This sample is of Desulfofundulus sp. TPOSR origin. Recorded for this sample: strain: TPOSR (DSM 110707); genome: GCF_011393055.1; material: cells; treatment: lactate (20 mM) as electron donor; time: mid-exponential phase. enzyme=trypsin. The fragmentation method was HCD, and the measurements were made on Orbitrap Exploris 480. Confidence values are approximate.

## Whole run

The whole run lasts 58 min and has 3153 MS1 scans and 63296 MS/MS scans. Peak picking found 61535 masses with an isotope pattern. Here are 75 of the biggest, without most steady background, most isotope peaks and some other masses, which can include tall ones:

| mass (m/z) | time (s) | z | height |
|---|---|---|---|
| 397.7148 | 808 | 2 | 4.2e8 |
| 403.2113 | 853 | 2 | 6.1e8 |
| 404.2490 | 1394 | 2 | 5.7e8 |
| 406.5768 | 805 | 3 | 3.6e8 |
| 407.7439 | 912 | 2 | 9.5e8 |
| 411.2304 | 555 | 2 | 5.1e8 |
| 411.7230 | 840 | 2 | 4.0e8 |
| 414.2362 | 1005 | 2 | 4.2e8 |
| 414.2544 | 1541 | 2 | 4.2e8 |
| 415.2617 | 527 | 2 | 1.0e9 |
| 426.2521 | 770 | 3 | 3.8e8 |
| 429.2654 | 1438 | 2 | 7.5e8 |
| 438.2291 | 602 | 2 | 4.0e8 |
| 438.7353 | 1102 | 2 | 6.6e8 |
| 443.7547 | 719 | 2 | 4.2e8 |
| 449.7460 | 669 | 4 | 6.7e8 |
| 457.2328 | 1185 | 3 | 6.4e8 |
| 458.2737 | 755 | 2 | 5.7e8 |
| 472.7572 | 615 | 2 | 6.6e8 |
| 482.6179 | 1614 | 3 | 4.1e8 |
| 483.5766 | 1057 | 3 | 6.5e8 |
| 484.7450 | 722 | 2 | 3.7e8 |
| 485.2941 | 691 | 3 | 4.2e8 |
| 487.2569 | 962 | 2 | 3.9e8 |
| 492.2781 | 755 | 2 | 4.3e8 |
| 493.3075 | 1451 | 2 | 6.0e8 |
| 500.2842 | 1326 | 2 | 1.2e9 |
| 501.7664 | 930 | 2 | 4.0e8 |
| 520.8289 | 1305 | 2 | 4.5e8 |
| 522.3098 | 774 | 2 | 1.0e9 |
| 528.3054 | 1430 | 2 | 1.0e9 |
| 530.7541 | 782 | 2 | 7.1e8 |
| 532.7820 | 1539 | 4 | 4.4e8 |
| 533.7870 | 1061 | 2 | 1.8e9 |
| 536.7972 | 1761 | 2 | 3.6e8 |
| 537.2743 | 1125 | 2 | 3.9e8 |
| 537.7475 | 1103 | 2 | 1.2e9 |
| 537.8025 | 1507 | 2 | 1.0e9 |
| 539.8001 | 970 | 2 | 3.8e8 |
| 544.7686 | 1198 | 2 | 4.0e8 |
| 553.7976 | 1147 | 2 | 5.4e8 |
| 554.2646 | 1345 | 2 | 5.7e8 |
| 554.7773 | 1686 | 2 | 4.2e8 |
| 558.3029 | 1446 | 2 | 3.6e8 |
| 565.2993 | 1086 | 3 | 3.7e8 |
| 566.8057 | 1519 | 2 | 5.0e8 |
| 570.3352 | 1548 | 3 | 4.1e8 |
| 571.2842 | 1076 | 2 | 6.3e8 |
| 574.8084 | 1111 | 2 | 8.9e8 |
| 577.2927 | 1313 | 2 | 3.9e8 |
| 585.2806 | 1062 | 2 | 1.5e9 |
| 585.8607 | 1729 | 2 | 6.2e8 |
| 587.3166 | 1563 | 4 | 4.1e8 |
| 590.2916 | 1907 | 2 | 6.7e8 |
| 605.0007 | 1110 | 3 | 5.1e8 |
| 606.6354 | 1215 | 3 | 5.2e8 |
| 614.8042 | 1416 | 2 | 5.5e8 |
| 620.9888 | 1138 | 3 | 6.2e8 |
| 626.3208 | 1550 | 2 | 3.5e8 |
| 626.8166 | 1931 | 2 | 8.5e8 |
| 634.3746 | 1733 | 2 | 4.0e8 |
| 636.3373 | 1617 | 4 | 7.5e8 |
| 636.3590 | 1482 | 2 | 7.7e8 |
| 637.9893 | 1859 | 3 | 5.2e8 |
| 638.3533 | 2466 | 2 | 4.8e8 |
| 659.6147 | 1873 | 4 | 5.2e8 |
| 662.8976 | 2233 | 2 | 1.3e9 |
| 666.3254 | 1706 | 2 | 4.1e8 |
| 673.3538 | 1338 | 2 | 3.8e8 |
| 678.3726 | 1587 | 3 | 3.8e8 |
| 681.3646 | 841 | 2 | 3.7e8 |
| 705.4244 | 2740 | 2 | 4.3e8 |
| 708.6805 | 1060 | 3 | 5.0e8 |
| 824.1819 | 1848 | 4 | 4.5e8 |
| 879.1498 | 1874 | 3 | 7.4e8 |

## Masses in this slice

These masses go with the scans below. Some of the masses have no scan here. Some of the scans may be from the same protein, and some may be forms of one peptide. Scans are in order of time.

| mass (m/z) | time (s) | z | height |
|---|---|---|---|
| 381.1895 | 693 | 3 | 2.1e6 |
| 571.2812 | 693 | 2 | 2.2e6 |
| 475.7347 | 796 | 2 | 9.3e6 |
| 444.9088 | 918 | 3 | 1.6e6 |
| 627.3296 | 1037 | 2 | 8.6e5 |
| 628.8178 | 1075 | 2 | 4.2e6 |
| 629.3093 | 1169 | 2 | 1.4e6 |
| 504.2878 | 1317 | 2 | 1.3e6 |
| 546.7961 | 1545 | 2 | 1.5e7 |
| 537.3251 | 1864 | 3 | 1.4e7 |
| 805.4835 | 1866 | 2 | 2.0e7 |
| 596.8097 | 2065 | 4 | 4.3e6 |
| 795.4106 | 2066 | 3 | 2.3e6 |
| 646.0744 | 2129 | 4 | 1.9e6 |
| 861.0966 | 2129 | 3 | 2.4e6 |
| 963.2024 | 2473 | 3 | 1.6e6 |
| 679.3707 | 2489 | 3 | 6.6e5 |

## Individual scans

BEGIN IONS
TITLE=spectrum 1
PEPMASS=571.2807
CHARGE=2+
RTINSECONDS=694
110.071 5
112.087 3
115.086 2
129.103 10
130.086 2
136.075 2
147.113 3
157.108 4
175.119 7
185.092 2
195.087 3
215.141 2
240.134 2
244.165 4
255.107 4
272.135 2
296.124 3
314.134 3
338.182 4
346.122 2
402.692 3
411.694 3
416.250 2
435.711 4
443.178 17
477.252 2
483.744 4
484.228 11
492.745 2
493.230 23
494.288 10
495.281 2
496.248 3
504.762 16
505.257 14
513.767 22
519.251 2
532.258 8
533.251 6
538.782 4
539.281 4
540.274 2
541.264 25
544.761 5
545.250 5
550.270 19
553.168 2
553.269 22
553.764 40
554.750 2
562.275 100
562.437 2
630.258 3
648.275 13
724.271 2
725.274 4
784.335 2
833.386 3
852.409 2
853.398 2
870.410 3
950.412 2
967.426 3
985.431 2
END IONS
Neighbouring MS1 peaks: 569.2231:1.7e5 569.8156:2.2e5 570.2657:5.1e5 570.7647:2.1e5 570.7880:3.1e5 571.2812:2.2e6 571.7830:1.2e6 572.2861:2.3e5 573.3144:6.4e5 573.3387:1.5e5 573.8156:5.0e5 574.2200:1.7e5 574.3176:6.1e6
Top hit: DRNFDRYR, high, 98%
Peaks accounted for: 562.275 -> p-H2O++; 513.767 -> y(7)++; 504.762 -> y(7)-H2O++; 505.257 -> y(7)-NH3++; 648.275 -> b(5); 484.228 -> b(7)++; 494.288 -> y(3); 175.119 -> y(1); 533.251 -> b(4); 157.108 -> y(1)-H2O; 338.182 -> y(2); 435.711 -> y(6)++; 255.107 -> b(2)-NH3; 967.426 -> b(7); 870.410 -> y(6); 112.087 -> R-NH3 immonium; 402.692 -> b(6)++; 630.258 -> b(5)-H2O; 136.075 -> Y immonium; 852.409 -> y(6)-H2O; 477.252 -> y(3)-NH3; 950.412 -> b(7)-NH3; 853.398 -> y(6)-NH3; 272.135 -> b(2)

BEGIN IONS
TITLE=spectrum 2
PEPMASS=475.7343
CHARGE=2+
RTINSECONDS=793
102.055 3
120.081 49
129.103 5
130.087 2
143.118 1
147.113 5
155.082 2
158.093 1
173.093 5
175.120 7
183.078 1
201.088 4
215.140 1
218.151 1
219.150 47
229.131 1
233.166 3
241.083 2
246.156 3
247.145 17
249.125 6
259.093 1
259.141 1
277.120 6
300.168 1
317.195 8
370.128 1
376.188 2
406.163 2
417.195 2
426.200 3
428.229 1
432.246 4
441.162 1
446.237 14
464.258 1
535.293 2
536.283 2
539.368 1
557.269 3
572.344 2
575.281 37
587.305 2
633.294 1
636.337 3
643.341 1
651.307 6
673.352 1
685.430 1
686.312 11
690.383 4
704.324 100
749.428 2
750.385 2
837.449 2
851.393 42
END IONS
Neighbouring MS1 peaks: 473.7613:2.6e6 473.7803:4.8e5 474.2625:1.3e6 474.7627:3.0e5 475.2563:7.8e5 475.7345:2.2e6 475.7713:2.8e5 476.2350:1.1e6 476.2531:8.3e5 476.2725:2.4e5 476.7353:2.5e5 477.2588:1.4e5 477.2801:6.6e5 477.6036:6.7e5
Top hit: VFEEEAAR, high, 99%
Peaks accounted for: 704.324 -> y(6); 120.081 -> F immonium; 219.150 -> a(2); 851.393 -> y(7); 575.281 -> y(5); 247.145 -> b(2); 446.237 -> y(4); 686.312 -> y(6)-H2O; 317.195 -> y(3); 175.120 -> y(1); 249.125 -> FE-CO internal; 277.120 -> FE internal; 173.093 -> EA-CO internal; 201.088 -> EA internal; 426.200 -> y(7)++; 102.055 -> E immonium; 246.156 -> y(2); 557.269 -> y(5)-H2O; 241.083 -> EE-H2O internal; 376.188 -> b(3); 406.163 -> FEE internal; 417.195 -> y(7)-H2O++; 300.168 -> y(3)-NH3; 428.229 -> y(4)-H2O; 259.093 -> EE internal; 158.093 -> y(1)-NH3; 183.078 -> EA-H2O internal

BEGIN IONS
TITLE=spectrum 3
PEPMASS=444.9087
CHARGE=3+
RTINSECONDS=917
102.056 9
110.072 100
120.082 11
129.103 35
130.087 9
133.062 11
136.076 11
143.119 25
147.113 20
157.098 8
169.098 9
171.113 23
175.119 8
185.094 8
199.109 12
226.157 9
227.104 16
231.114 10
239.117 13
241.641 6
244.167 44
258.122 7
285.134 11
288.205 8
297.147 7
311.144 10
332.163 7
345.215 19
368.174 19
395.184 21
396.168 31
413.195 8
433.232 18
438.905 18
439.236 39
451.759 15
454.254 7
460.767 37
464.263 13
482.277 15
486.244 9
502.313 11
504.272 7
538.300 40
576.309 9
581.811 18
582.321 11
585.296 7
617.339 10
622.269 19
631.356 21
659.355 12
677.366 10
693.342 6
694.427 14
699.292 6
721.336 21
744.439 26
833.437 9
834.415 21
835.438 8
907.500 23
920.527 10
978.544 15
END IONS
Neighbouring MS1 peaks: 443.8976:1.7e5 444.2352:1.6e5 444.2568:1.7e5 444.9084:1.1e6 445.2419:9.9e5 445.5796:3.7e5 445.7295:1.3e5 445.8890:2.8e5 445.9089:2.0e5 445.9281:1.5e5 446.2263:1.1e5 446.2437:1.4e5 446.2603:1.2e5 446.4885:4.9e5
Top hit: QFHPEVIHTPK, high, 99%
Peaks accounted for: 110.072 -> H immonium; 244.167 -> y(2); 439.236 -> p-NH3+++; 460.767 -> y(8)++; 129.103 -> y(1)-H2O; 396.168 -> b(3)-NH3; 171.113 -> TP-CO internal; 395.184 -> b(3)-H2O; 721.336 -> b(6)-NH3; 834.415 -> b(7)-NH3; 147.113 -> y(1); 622.269 -> b(5)-NH3; 345.215 -> y(3); 438.905 -> p-H2O+++; 227.104 -> PE internal; 451.759 -> y(8)-H2O++; 482.277 -> y(4); 694.427 -> y(6); 464.263 -> y(4)-H2O; 239.117 -> HT internal; 199.109 -> TP internal; 285.134 -> FH internal; 120.082 -> F immonium; 920.527 -> y(8); 677.366 -> PEVIHT internal; 311.144 -> b(5)-H2O++; 486.244 -> b(8)-NH3++; 130.087 -> y(1)-NH3; 102.056 -> E immonium; 833.437 -> b(7)-H2O; 226.157 -> y(2)-H2O; 413.195 -> b(3); 585.296 -> b(10)-NH3++; 258.122 -> b(2)-H2O; 241.641 -> y(4)++

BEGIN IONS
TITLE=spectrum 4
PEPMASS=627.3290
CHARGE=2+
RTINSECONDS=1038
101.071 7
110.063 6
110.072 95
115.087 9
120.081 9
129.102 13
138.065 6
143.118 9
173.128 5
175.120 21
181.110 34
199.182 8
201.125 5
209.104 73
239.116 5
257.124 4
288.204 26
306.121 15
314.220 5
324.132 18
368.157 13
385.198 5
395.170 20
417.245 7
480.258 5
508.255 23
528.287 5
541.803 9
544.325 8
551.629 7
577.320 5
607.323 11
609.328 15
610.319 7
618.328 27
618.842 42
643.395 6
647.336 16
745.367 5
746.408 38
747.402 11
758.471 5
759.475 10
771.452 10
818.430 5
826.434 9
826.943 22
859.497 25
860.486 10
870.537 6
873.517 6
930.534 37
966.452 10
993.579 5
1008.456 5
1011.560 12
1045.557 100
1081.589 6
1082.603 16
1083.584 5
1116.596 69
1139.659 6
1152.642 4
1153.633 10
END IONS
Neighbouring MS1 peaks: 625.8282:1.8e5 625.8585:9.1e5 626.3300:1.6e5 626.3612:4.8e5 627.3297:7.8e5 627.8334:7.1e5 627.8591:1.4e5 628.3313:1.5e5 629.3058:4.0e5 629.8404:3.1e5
Top hit: HADAIVTEEIR, high, 99%
Peaks accounted for: 1045.557 -> y(9); 110.072 -> H immonium; 209.104 -> b(2); 1116.596 -> y(10); 746.408 -> y(6); 930.534 -> y(8); 181.110 -> a(2); 618.328 -> p-H2O++; 288.204 -> y(2); 859.497 -> y(7); 508.255 -> b(5); 175.120 -> y(1); 395.170 -> b(4); 324.132 -> b(3); 647.336 -> y(5); 306.121 -> b(3)-H2O; 607.323 -> b(6); 966.452 -> b(9); 417.245 -> y(3); 173.128 -> VT-CO internal; 201.125 -> VT internal; 480.258 -> a(5)

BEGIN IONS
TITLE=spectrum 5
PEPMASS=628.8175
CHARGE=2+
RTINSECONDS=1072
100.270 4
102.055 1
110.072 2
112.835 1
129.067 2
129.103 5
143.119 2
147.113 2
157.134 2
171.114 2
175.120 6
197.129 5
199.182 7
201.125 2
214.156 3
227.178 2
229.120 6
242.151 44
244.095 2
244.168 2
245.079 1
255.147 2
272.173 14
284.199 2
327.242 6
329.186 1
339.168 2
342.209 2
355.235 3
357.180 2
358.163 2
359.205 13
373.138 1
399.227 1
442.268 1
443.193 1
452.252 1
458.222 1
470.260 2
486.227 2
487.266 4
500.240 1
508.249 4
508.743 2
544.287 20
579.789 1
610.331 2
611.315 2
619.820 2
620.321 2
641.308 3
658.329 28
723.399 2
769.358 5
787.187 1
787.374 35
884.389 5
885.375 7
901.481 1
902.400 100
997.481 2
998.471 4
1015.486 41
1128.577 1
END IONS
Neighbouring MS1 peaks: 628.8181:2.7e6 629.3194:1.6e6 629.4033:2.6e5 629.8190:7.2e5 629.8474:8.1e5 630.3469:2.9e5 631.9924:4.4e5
Top hit: AGLLDENGQSPR, high, 99%
Peaks accounted for: 902.400 -> y(8); 242.151 -> b(3); 1015.486 -> y(9); 787.374 -> y(7); 658.329 -> y(6); 544.287 -> y(5); 272.173 -> y(2); 359.205 -> y(3); 885.375 -> y(8)-NH3; 199.182 -> LL-CO internal; 327.242 -> a(4); 229.120 -> LD internal; 175.120 -> y(1); 769.358 -> y(7)-H2O; 884.389 -> y(8)-H2O; 508.249 -> y(9)++; 487.266 -> y(4); 641.308 -> y(6)-NH3; 355.235 -> b(4); 214.156 -> a(3); 129.067 -> b(2); 227.178 -> LL internal; 255.147 -> y(2)-NH3; 284.199 -> GLL internal; 143.119 -> GL-CO internal; 171.114 -> GL internal; 201.125 -> LD-CO internal; 244.095 -> EN internal; 997.481 -> y(9)-H2O; 358.163 -> LDE internal; 470.260 -> b(5); 442.268 -> a(5); 399.227 -> GLLD internal; 102.055 -> E immonium; 1128.577 -> y(10); 443.193 -> y(8)-NH3++; 245.079 -> DE internal; 452.252 -> b(5)-H2O

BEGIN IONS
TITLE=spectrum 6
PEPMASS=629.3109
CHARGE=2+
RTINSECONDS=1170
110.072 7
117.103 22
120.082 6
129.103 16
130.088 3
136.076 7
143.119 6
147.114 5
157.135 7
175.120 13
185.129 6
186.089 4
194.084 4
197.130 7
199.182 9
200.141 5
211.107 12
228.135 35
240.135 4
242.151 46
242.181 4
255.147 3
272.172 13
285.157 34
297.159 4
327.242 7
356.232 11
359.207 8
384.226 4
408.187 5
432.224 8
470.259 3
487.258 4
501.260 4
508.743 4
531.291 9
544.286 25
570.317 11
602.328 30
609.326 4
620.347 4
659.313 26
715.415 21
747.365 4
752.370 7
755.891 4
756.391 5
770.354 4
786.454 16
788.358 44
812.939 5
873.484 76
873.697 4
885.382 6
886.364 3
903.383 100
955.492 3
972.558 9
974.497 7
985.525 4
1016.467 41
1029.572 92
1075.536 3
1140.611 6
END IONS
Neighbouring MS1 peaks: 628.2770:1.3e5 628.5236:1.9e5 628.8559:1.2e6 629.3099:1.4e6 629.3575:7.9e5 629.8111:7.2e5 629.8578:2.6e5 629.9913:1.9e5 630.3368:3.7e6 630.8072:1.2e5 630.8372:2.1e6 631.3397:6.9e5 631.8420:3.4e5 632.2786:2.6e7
Against scan 5, the neutral mass is about 0.99 Da heavier. The peaks in common include that scan's b(3), b(5), y(1), y(2), y(3) and y(5). Moved by the same mass, divided by the ion's charge: that scan's y(6) to 659.313, y(7) to 788.358, y(8) to 903.383, y(9) to 1016.467, y(9)++ to 508.743.
Top hit: AGLLDEN[+0.9840]GQSPR, high, 99%
Peaks accounted for: 903.383 -> y(8); 242.151 -> b(3); 788.358 -> y(7); 1016.467 -> y(9); 659.313 -> y(6); 544.286 -> y(5); 175.120 -> y(1); 272.172 -> y(2); 359.207 -> y(3); 508.743 -> y(9)++; 470.259 -> b(5); 255.147 -> y(2)-NH3; 886.364 -> y(8)-NH3

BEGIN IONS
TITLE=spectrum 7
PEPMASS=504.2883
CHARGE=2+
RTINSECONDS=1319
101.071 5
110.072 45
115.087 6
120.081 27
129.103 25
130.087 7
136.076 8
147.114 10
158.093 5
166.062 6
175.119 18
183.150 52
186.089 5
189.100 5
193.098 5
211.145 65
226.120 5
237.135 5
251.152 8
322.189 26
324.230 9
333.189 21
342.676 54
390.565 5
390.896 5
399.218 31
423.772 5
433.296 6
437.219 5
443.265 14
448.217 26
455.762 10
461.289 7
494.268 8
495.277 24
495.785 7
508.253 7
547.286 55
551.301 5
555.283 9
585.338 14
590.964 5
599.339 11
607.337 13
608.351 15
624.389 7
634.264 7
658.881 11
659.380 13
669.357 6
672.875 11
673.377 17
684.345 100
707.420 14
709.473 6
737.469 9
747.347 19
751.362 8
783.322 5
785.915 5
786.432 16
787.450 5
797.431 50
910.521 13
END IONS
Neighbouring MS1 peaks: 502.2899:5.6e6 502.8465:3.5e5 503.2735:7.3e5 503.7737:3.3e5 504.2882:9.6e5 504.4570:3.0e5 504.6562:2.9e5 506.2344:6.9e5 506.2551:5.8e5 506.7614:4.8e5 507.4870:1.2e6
Top hit: PLIHVDASR, high, 99%
Peaks accounted for: 684.345 -> y(6); 211.145 -> b(2); 547.286 -> y(5); 342.676 -> y(6)++; 183.150 -> a(2); 797.431 -> y(7); 110.072 -> H immonium; 399.218 -> y(7)++; 448.217 -> y(4); 495.277 -> p-H2O++; 333.189 -> y(3); 175.119 -> y(1); 910.521 -> y(8); 455.762 -> y(8)++; 324.230 -> b(3); 251.152 -> IH internal; 461.289 -> b(4); 433.296 -> a(4); 158.093 -> y(1)-NH3; 237.135 -> HV internal

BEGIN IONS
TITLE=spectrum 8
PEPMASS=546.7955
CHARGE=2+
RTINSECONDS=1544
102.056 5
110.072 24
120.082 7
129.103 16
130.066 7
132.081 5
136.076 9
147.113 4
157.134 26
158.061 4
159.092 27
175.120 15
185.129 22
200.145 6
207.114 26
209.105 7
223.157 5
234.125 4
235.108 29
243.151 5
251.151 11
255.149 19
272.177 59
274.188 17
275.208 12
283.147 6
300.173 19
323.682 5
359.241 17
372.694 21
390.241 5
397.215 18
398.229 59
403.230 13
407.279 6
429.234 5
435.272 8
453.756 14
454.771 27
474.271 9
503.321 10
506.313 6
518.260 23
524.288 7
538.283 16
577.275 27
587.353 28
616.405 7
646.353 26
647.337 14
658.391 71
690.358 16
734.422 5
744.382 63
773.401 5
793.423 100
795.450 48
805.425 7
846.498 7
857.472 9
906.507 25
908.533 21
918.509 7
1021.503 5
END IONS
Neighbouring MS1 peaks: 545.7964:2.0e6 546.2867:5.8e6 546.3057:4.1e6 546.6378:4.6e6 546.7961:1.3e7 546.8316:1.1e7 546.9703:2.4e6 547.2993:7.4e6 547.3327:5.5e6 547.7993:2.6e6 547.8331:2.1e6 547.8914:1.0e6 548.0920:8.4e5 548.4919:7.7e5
Top hit: WLFKDEVR, fairly high, 90%
Peaks accounted for: 793.423 -> y(6); 272.177 -> a(2); 159.092 -> W immonium; 646.353 -> y(5); 906.507 -> y(7); 518.260 -> y(4); 300.173 -> b(2); 397.215 -> y(6)++; 274.188 -> y(2); 690.358 -> b(5); 538.283 -> p-NH3++; 175.120 -> y(1); 453.756 -> y(7)++; 403.230 -> y(3); 120.082 -> F immonium; 323.682 -> y(5)++; 102.056 -> E immonium; 429.234 -> b(3)-H2O
Probably mixed in: ALLHALDLAR [z=2] - 185.129 -> b(2); 359.241 -> y(3); 435.272 -> b(4); 474.271 -> y(4); 506.313 -> b(5); 587.353 -> y(5); 658.391 -> y(6); 734.422 -> b(7); 795.450 -> y(7); 908.533 -> y(8)

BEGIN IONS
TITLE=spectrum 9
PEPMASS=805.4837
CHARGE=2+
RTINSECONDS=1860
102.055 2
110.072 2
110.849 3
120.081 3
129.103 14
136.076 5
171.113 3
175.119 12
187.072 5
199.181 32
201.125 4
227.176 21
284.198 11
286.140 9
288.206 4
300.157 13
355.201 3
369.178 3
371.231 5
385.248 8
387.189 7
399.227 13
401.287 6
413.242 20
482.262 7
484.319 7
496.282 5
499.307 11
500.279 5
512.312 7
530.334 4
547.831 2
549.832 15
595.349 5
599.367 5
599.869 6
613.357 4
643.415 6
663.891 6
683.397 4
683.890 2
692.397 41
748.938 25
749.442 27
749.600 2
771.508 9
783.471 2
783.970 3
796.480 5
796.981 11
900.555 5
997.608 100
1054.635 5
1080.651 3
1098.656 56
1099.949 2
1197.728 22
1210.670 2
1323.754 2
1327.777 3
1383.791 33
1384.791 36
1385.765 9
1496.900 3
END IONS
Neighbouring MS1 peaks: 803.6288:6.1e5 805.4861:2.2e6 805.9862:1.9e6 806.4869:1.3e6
Top hit: ILGEVTPEKLE[+14.0157]IVR, low, 45%; or ILGEVTPEKLEIVR[+14.0157], very low, 25%
Peaks accounted for (best match): 997.608 -> y(8); 1098.656 -> y(9); 692.397 -> y(12)++; 1384.791 -> y(12) isotope; 1383.791 -> y(12); 199.181 -> a(2); 749.442 -> y(13)++ isotope; 748.938 -> y(13)++; 1197.728 -> y(10); 227.176 -> b(2); 413.242 -> b(4); 549.832 -> y(9)++; 300.157 -> LGE internal; 399.227 -> LGEV internal; 175.119 -> y(1); 499.307 -> y(8)++; 284.198 -> b(3); 286.140 -> GEV internal; 771.508 -> y(6); 385.248 -> a(4); 387.189 -> GEVT internal; 484.319 -> a(5); 512.312 -> b(5); 643.415 -> y(5); 663.891 -> y(11)++; 599.869 -> y(10)++ isotope; 796.480 -> p-H2O++; 187.072 -> GE internal; 599.367 -> y(10)++; 595.349 -> b(6)-H2O; 371.231 -> EKL internal; 900.555 -> y(7); 201.125 -> VT internal; 613.357 -> b(6); 683.397 -> y(12)-H2O++; 530.334 -> y(4); 355.201 -> PEK internal; 171.113 -> LG internal; 102.055 -> E immonium; 683.890 -> y(12)-NH3++

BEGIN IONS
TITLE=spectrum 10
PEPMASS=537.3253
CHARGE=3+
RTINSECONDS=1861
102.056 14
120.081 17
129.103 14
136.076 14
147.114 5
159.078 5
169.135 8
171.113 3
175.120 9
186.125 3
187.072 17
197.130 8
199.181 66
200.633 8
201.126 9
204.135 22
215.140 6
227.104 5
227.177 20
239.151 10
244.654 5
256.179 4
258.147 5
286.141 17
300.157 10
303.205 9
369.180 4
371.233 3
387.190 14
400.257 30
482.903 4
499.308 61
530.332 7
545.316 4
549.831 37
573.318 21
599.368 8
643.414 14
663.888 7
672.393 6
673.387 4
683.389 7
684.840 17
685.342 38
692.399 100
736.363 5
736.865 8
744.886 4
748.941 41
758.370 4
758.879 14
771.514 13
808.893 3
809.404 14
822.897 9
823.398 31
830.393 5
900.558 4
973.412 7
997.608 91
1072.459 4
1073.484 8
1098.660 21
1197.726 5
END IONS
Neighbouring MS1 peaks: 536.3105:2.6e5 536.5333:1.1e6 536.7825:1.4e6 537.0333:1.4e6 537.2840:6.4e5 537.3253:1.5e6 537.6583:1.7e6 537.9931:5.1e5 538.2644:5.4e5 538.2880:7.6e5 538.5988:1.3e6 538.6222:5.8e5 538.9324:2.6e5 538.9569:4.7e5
Top hit: ILGEVTPEKLE[+14.0157]IVR, fairly high, 85%
Peaks accounted for: 692.399 -> y(12)++; 997.608 -> y(8); 199.181 -> a(2); 499.308 -> y(8)++; 748.941 -> y(13)++; 549.831 -> y(9)++; 1098.660 -> y(9); 227.177 -> b(2); 286.141 -> GEV internal; 187.072 -> GE internal; 643.414 -> y(5); 102.056 -> E immonium; 387.190 -> GEVT internal; 771.514 -> y(6); 300.157 -> LGE internal; 201.126 -> VT internal; 175.120 -> y(1); 599.368 -> y(10)++; 663.888 -> y(11)++; 530.332 -> y(4); 683.389 -> y(12)-H2O++; 258.147 -> EK internal; 227.104 -> PE internal; 159.078 -> GE-CO internal; 1197.726 -> y(10); 256.179 -> y(2)-H2O; 900.558 -> y(7); 171.113 -> LG internal; 371.233 -> EKL internal

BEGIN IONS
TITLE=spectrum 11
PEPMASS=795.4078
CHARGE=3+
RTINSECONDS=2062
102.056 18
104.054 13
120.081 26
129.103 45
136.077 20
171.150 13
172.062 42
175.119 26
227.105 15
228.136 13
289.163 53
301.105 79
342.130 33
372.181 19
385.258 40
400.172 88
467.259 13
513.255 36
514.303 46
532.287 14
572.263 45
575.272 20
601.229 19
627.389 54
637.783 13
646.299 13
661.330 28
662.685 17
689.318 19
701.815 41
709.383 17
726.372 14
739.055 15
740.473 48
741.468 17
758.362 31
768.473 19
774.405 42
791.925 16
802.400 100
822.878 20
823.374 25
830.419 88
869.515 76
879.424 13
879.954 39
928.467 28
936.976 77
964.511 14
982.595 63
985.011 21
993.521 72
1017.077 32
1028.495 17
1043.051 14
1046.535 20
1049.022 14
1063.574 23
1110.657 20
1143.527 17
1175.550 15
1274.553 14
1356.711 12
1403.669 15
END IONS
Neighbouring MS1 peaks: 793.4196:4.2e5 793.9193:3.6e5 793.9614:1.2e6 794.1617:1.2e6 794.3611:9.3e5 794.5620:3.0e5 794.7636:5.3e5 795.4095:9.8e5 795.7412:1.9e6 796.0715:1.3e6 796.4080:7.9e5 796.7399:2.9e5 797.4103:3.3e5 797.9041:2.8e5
Top hit: SHHNVGGLPEDMQLELIEPLR, high, 99%
Peaks accounted for: 802.400 -> b(8); 869.515 -> y(7); 982.595 -> y(8); 627.389 -> y(5); 740.473 -> y(6); 514.303 -> y(4); 572.263 -> b(11)++; 774.405 -> a(8); 701.815 -> b(13)++; 385.258 -> y(3); 342.130 -> PED internal; 758.362 -> b(14)++; 175.119 -> y(1); 823.374 -> b(15)++ isotope; 1110.657 -> y(9); 822.878 -> b(15)++; 575.272 -> b(5); 689.318 -> b(7); 601.229 -> PEDMQ internal; 102.056 -> E immonium; 1143.527 -> b(11); 1028.495 -> b(10); 791.925 -> y(13)++; 1274.553 -> b(12); 1049.022 -> b(19)++; 228.136 -> GGL internal; 637.783 -> b(12)++; 104.054 -> M immonium; 879.424 -> b(16)++; 1356.711 -> y(11)

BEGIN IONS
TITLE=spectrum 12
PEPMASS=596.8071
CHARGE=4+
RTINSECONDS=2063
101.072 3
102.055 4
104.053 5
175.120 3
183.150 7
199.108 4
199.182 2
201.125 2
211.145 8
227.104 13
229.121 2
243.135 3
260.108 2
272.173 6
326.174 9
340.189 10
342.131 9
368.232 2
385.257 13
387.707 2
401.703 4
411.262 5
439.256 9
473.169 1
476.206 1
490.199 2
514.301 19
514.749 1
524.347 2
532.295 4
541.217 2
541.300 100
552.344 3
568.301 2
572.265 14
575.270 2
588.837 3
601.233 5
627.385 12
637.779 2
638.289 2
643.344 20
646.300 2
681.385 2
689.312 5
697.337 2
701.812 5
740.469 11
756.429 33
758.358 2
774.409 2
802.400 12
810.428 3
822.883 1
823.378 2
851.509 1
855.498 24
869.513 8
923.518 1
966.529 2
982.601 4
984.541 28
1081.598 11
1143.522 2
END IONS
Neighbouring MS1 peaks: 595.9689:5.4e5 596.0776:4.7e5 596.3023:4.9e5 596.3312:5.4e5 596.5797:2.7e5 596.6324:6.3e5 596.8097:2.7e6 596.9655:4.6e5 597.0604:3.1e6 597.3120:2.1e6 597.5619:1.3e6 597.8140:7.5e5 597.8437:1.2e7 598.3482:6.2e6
The same neutral mass as scan 11, at another charge and at about the same time. Shared peaks include scan 11's b(15)++, y(1), y(3), y(4), y(5), y(6), y(7) and y(8).
Top hit: SHHNVGGLPEDMQLELIEPLR, high, 99%
Peaks accounted for: 514.301 -> y(4); 572.265 -> b(11)++; 385.257 -> y(3); 802.400 -> b(8); 627.385 -> y(5); 740.469 -> y(6); 340.189 -> LPE internal; 342.131 -> PED internal; 869.513 -> y(7); 701.812 -> b(13)++; 601.233 -> PEDMQ internal; 689.312 -> b(7); 104.053 -> M immonium; 401.703 -> b(8)++; 102.055 -> E immonium; 982.601 -> y(8); 101.072 -> Q immonium; 175.120 -> y(1); 637.779 -> b(12)++; 823.378 -> b(15)++ isotope; 575.270 -> b(5); 758.358 -> b(14)++; 368.232 -> y(3)-NH3; 1143.522 -> b(11); 774.409 -> a(8); 476.206 -> b(4); 514.749 -> b(10)++; 822.883 -> b(15)++; 473.169 -> PEDM internal; 851.509 -> y(7)-H2O

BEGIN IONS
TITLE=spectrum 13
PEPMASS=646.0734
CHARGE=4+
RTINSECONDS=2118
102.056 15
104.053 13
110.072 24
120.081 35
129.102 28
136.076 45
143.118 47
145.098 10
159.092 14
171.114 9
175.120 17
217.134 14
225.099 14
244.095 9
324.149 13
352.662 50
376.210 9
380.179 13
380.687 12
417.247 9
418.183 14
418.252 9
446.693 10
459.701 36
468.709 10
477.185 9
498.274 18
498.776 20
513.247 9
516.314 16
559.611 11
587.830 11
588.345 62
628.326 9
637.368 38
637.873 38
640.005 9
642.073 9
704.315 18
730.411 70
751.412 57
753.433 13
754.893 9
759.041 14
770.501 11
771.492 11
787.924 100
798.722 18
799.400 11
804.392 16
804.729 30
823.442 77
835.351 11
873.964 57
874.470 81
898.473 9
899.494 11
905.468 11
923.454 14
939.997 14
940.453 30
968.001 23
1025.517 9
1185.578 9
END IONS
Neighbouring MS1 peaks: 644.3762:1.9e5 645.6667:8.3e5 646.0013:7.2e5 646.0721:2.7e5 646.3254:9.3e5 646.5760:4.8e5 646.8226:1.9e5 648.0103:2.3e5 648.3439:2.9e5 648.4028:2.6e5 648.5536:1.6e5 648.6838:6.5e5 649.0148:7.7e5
Top hit: AVHSHDGMTADWVRLPYEVLER, high, 99%
Peaks accounted for: 787.924 -> y(12)++; 874.470 -> y(14)++ isotope; 823.442 -> y(13)++; 730.411 -> y(11)++; 873.964 -> y(14)++; 352.662 -> b(7)++; 143.118 -> a(2); 136.076 -> Y immonium; 637.873 -> y(10)++ isotope; 637.368 -> y(10)++; 459.701 -> b(9)-H2O++; 804.729 -> y(20)+++ isotope; 110.072 -> H immonium; 968.001 -> y(16)++; 704.315 -> b(7); 175.120 -> y(1); 804.392 -> y(20)+++; 516.314 -> y(4); 102.056 -> E immonium; 159.092 -> W immonium; 225.099 -> HS internal; 418.183 -> b(8)++; 104.053 -> M immonium; 324.149 -> b(6)++; 559.611 -> b(15)+++; 835.351 -> b(8); 905.468 -> y(7); 587.830 -> y(9)++; 468.709 -> b(9)++; 477.185 -> HSHD internal; 1025.517 -> y(17)++; 417.247 -> y(3); 628.326 -> y(5)-NH3; 171.114 -> b(2)

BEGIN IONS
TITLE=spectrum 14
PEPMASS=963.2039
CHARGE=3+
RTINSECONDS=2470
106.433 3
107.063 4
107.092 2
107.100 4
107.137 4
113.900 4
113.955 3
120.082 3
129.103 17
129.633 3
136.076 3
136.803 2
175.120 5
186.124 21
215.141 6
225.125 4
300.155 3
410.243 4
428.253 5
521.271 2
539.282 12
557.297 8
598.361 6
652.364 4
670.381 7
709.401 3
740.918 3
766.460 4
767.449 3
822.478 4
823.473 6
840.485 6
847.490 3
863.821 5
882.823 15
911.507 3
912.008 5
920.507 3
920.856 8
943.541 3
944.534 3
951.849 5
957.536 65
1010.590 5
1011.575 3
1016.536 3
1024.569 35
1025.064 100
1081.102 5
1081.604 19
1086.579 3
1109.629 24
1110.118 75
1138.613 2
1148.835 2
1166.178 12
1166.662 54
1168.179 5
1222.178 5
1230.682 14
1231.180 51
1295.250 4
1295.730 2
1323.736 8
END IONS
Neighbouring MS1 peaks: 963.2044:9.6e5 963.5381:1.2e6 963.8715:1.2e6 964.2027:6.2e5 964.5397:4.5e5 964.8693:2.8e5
Top hit: ELGKELGLPEEVLWRQPFPGPGLAVR, high, 99%
Peaks accounted for: 1110.118 -> b(19)++; 957.536 -> p-NH3+++; 1024.569 -> y(18)++; 1109.629 -> y(20)++; 186.124 -> GK internal; 1230.682 -> y(22)++; 539.282 -> b(5)-H2O; 557.297 -> b(5); 670.381 -> b(6); 840.485 -> b(8); 215.141 -> a(2); 823.473 -> b(8)-NH3; 1081.102 -> y(19)++; 1222.178 -> y(22)-NH3++; 912.008 -> y(16)++ isotope; 428.253 -> b(4); 1010.590 -> y(10); 175.120 -> y(1); 766.460 -> y(8); 822.478 -> b(8)-H2O; 410.243 -> b(4)-H2O; 225.125 -> b(2)-H2O; 652.364 -> b(6)-H2O; 709.401 -> b(7)-H2O; 920.507 -> b(9)-NH3; 740.918 -> y(13)++; 120.082 -> F immonium; 911.507 -> y(16)++; 300.155 -> b(3); 1138.613 -> b(20)++

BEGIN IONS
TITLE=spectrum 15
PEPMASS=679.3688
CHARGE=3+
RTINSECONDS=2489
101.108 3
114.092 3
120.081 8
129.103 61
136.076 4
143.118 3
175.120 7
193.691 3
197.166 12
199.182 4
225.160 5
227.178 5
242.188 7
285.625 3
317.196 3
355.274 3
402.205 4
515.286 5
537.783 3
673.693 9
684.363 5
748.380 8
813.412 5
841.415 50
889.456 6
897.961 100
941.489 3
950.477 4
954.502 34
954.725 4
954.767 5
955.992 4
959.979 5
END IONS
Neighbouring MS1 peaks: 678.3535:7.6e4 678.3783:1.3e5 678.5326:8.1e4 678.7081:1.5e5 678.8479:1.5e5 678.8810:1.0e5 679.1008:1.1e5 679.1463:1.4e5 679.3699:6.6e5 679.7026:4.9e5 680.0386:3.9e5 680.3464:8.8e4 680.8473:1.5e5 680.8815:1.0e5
Top hit: KIIGEEFIRVFEEEAAR, fairly high, 90%
Peaks accounted for: 897.961 -> y(15)++; 841.415 -> y(14)++; 954.502 -> y(16)++; 673.693 -> p-NH3+++; 748.380 -> y(12)++; 120.081 -> F immonium; 242.188 -> b(2); 175.120 -> y(1); 889.456 -> y(15)-NH3++; 227.178 -> II internal; 225.160 -> b(2)-NH3; 199.182 -> II-CO internal; 355.274 -> b(3); 101.108 -> a(1); 317.196 -> y(3)

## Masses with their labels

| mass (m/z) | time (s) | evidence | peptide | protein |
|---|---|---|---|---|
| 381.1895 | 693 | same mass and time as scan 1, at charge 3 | DRNFDRYR | rpsO |
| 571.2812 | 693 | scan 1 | DRNFDRYR | rpsO |
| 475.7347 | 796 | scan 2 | VFEEEAAR | guaA |
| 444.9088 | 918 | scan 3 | QFHPEVIHTPK | guaA |
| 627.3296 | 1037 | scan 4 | HADAIVTEEIR | guaA |
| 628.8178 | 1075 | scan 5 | AGLLDENGQSPR | Putative MFS transporter, AGZA family, xanthine/uracil permease (A0A1M6IW57) |
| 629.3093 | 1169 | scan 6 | AGLLDEN[+0.9840]GQSPR | Putative MFS transporter, AGZA family, xanthine/uracil permease (A0A1M6IW57) |
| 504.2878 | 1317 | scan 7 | PLIHVDASR | guaA |
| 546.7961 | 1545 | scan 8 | WLFKDEVR | guaA |
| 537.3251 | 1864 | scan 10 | ILGEVTPEKLE[+14.0157]IVR | guaA |
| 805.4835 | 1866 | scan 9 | ILGEVTPEKLE[+14.0157]IVR (only a guess) | guaA, if the peptide is right |
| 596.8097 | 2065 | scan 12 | SHHNVGGLPEDMQLELIEPLR | guaA |
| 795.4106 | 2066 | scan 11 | SHHNVGGLPEDMQLELIEPLR | guaA |
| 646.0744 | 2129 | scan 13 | AVHSHDGMTADWVRLPYEVLER | guaA |
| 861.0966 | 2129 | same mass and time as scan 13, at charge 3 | AVHSHDGMTADWVRLPYEVLER | guaA |
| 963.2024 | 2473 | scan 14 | ELGKELGLPEEVLWRQPFPGPGLAVR | guaA |
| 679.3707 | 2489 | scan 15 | KIIGEEFIRVFEEEAAR | guaA |

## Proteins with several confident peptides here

- Scans 2, 3, 4, 7, 8, 10, 11, 12, 13, 14 and 15: 10 peptides of GMP synthase [glutamine-hydrolyzing] (guaA, A0A1M6IVY8, Desulfofundulus thermosubterraneus). These scans cover residues 171-181, 276-284, 301-317, 346-425 and 463-484 of its 514 residues. Scan 9 may belong here too.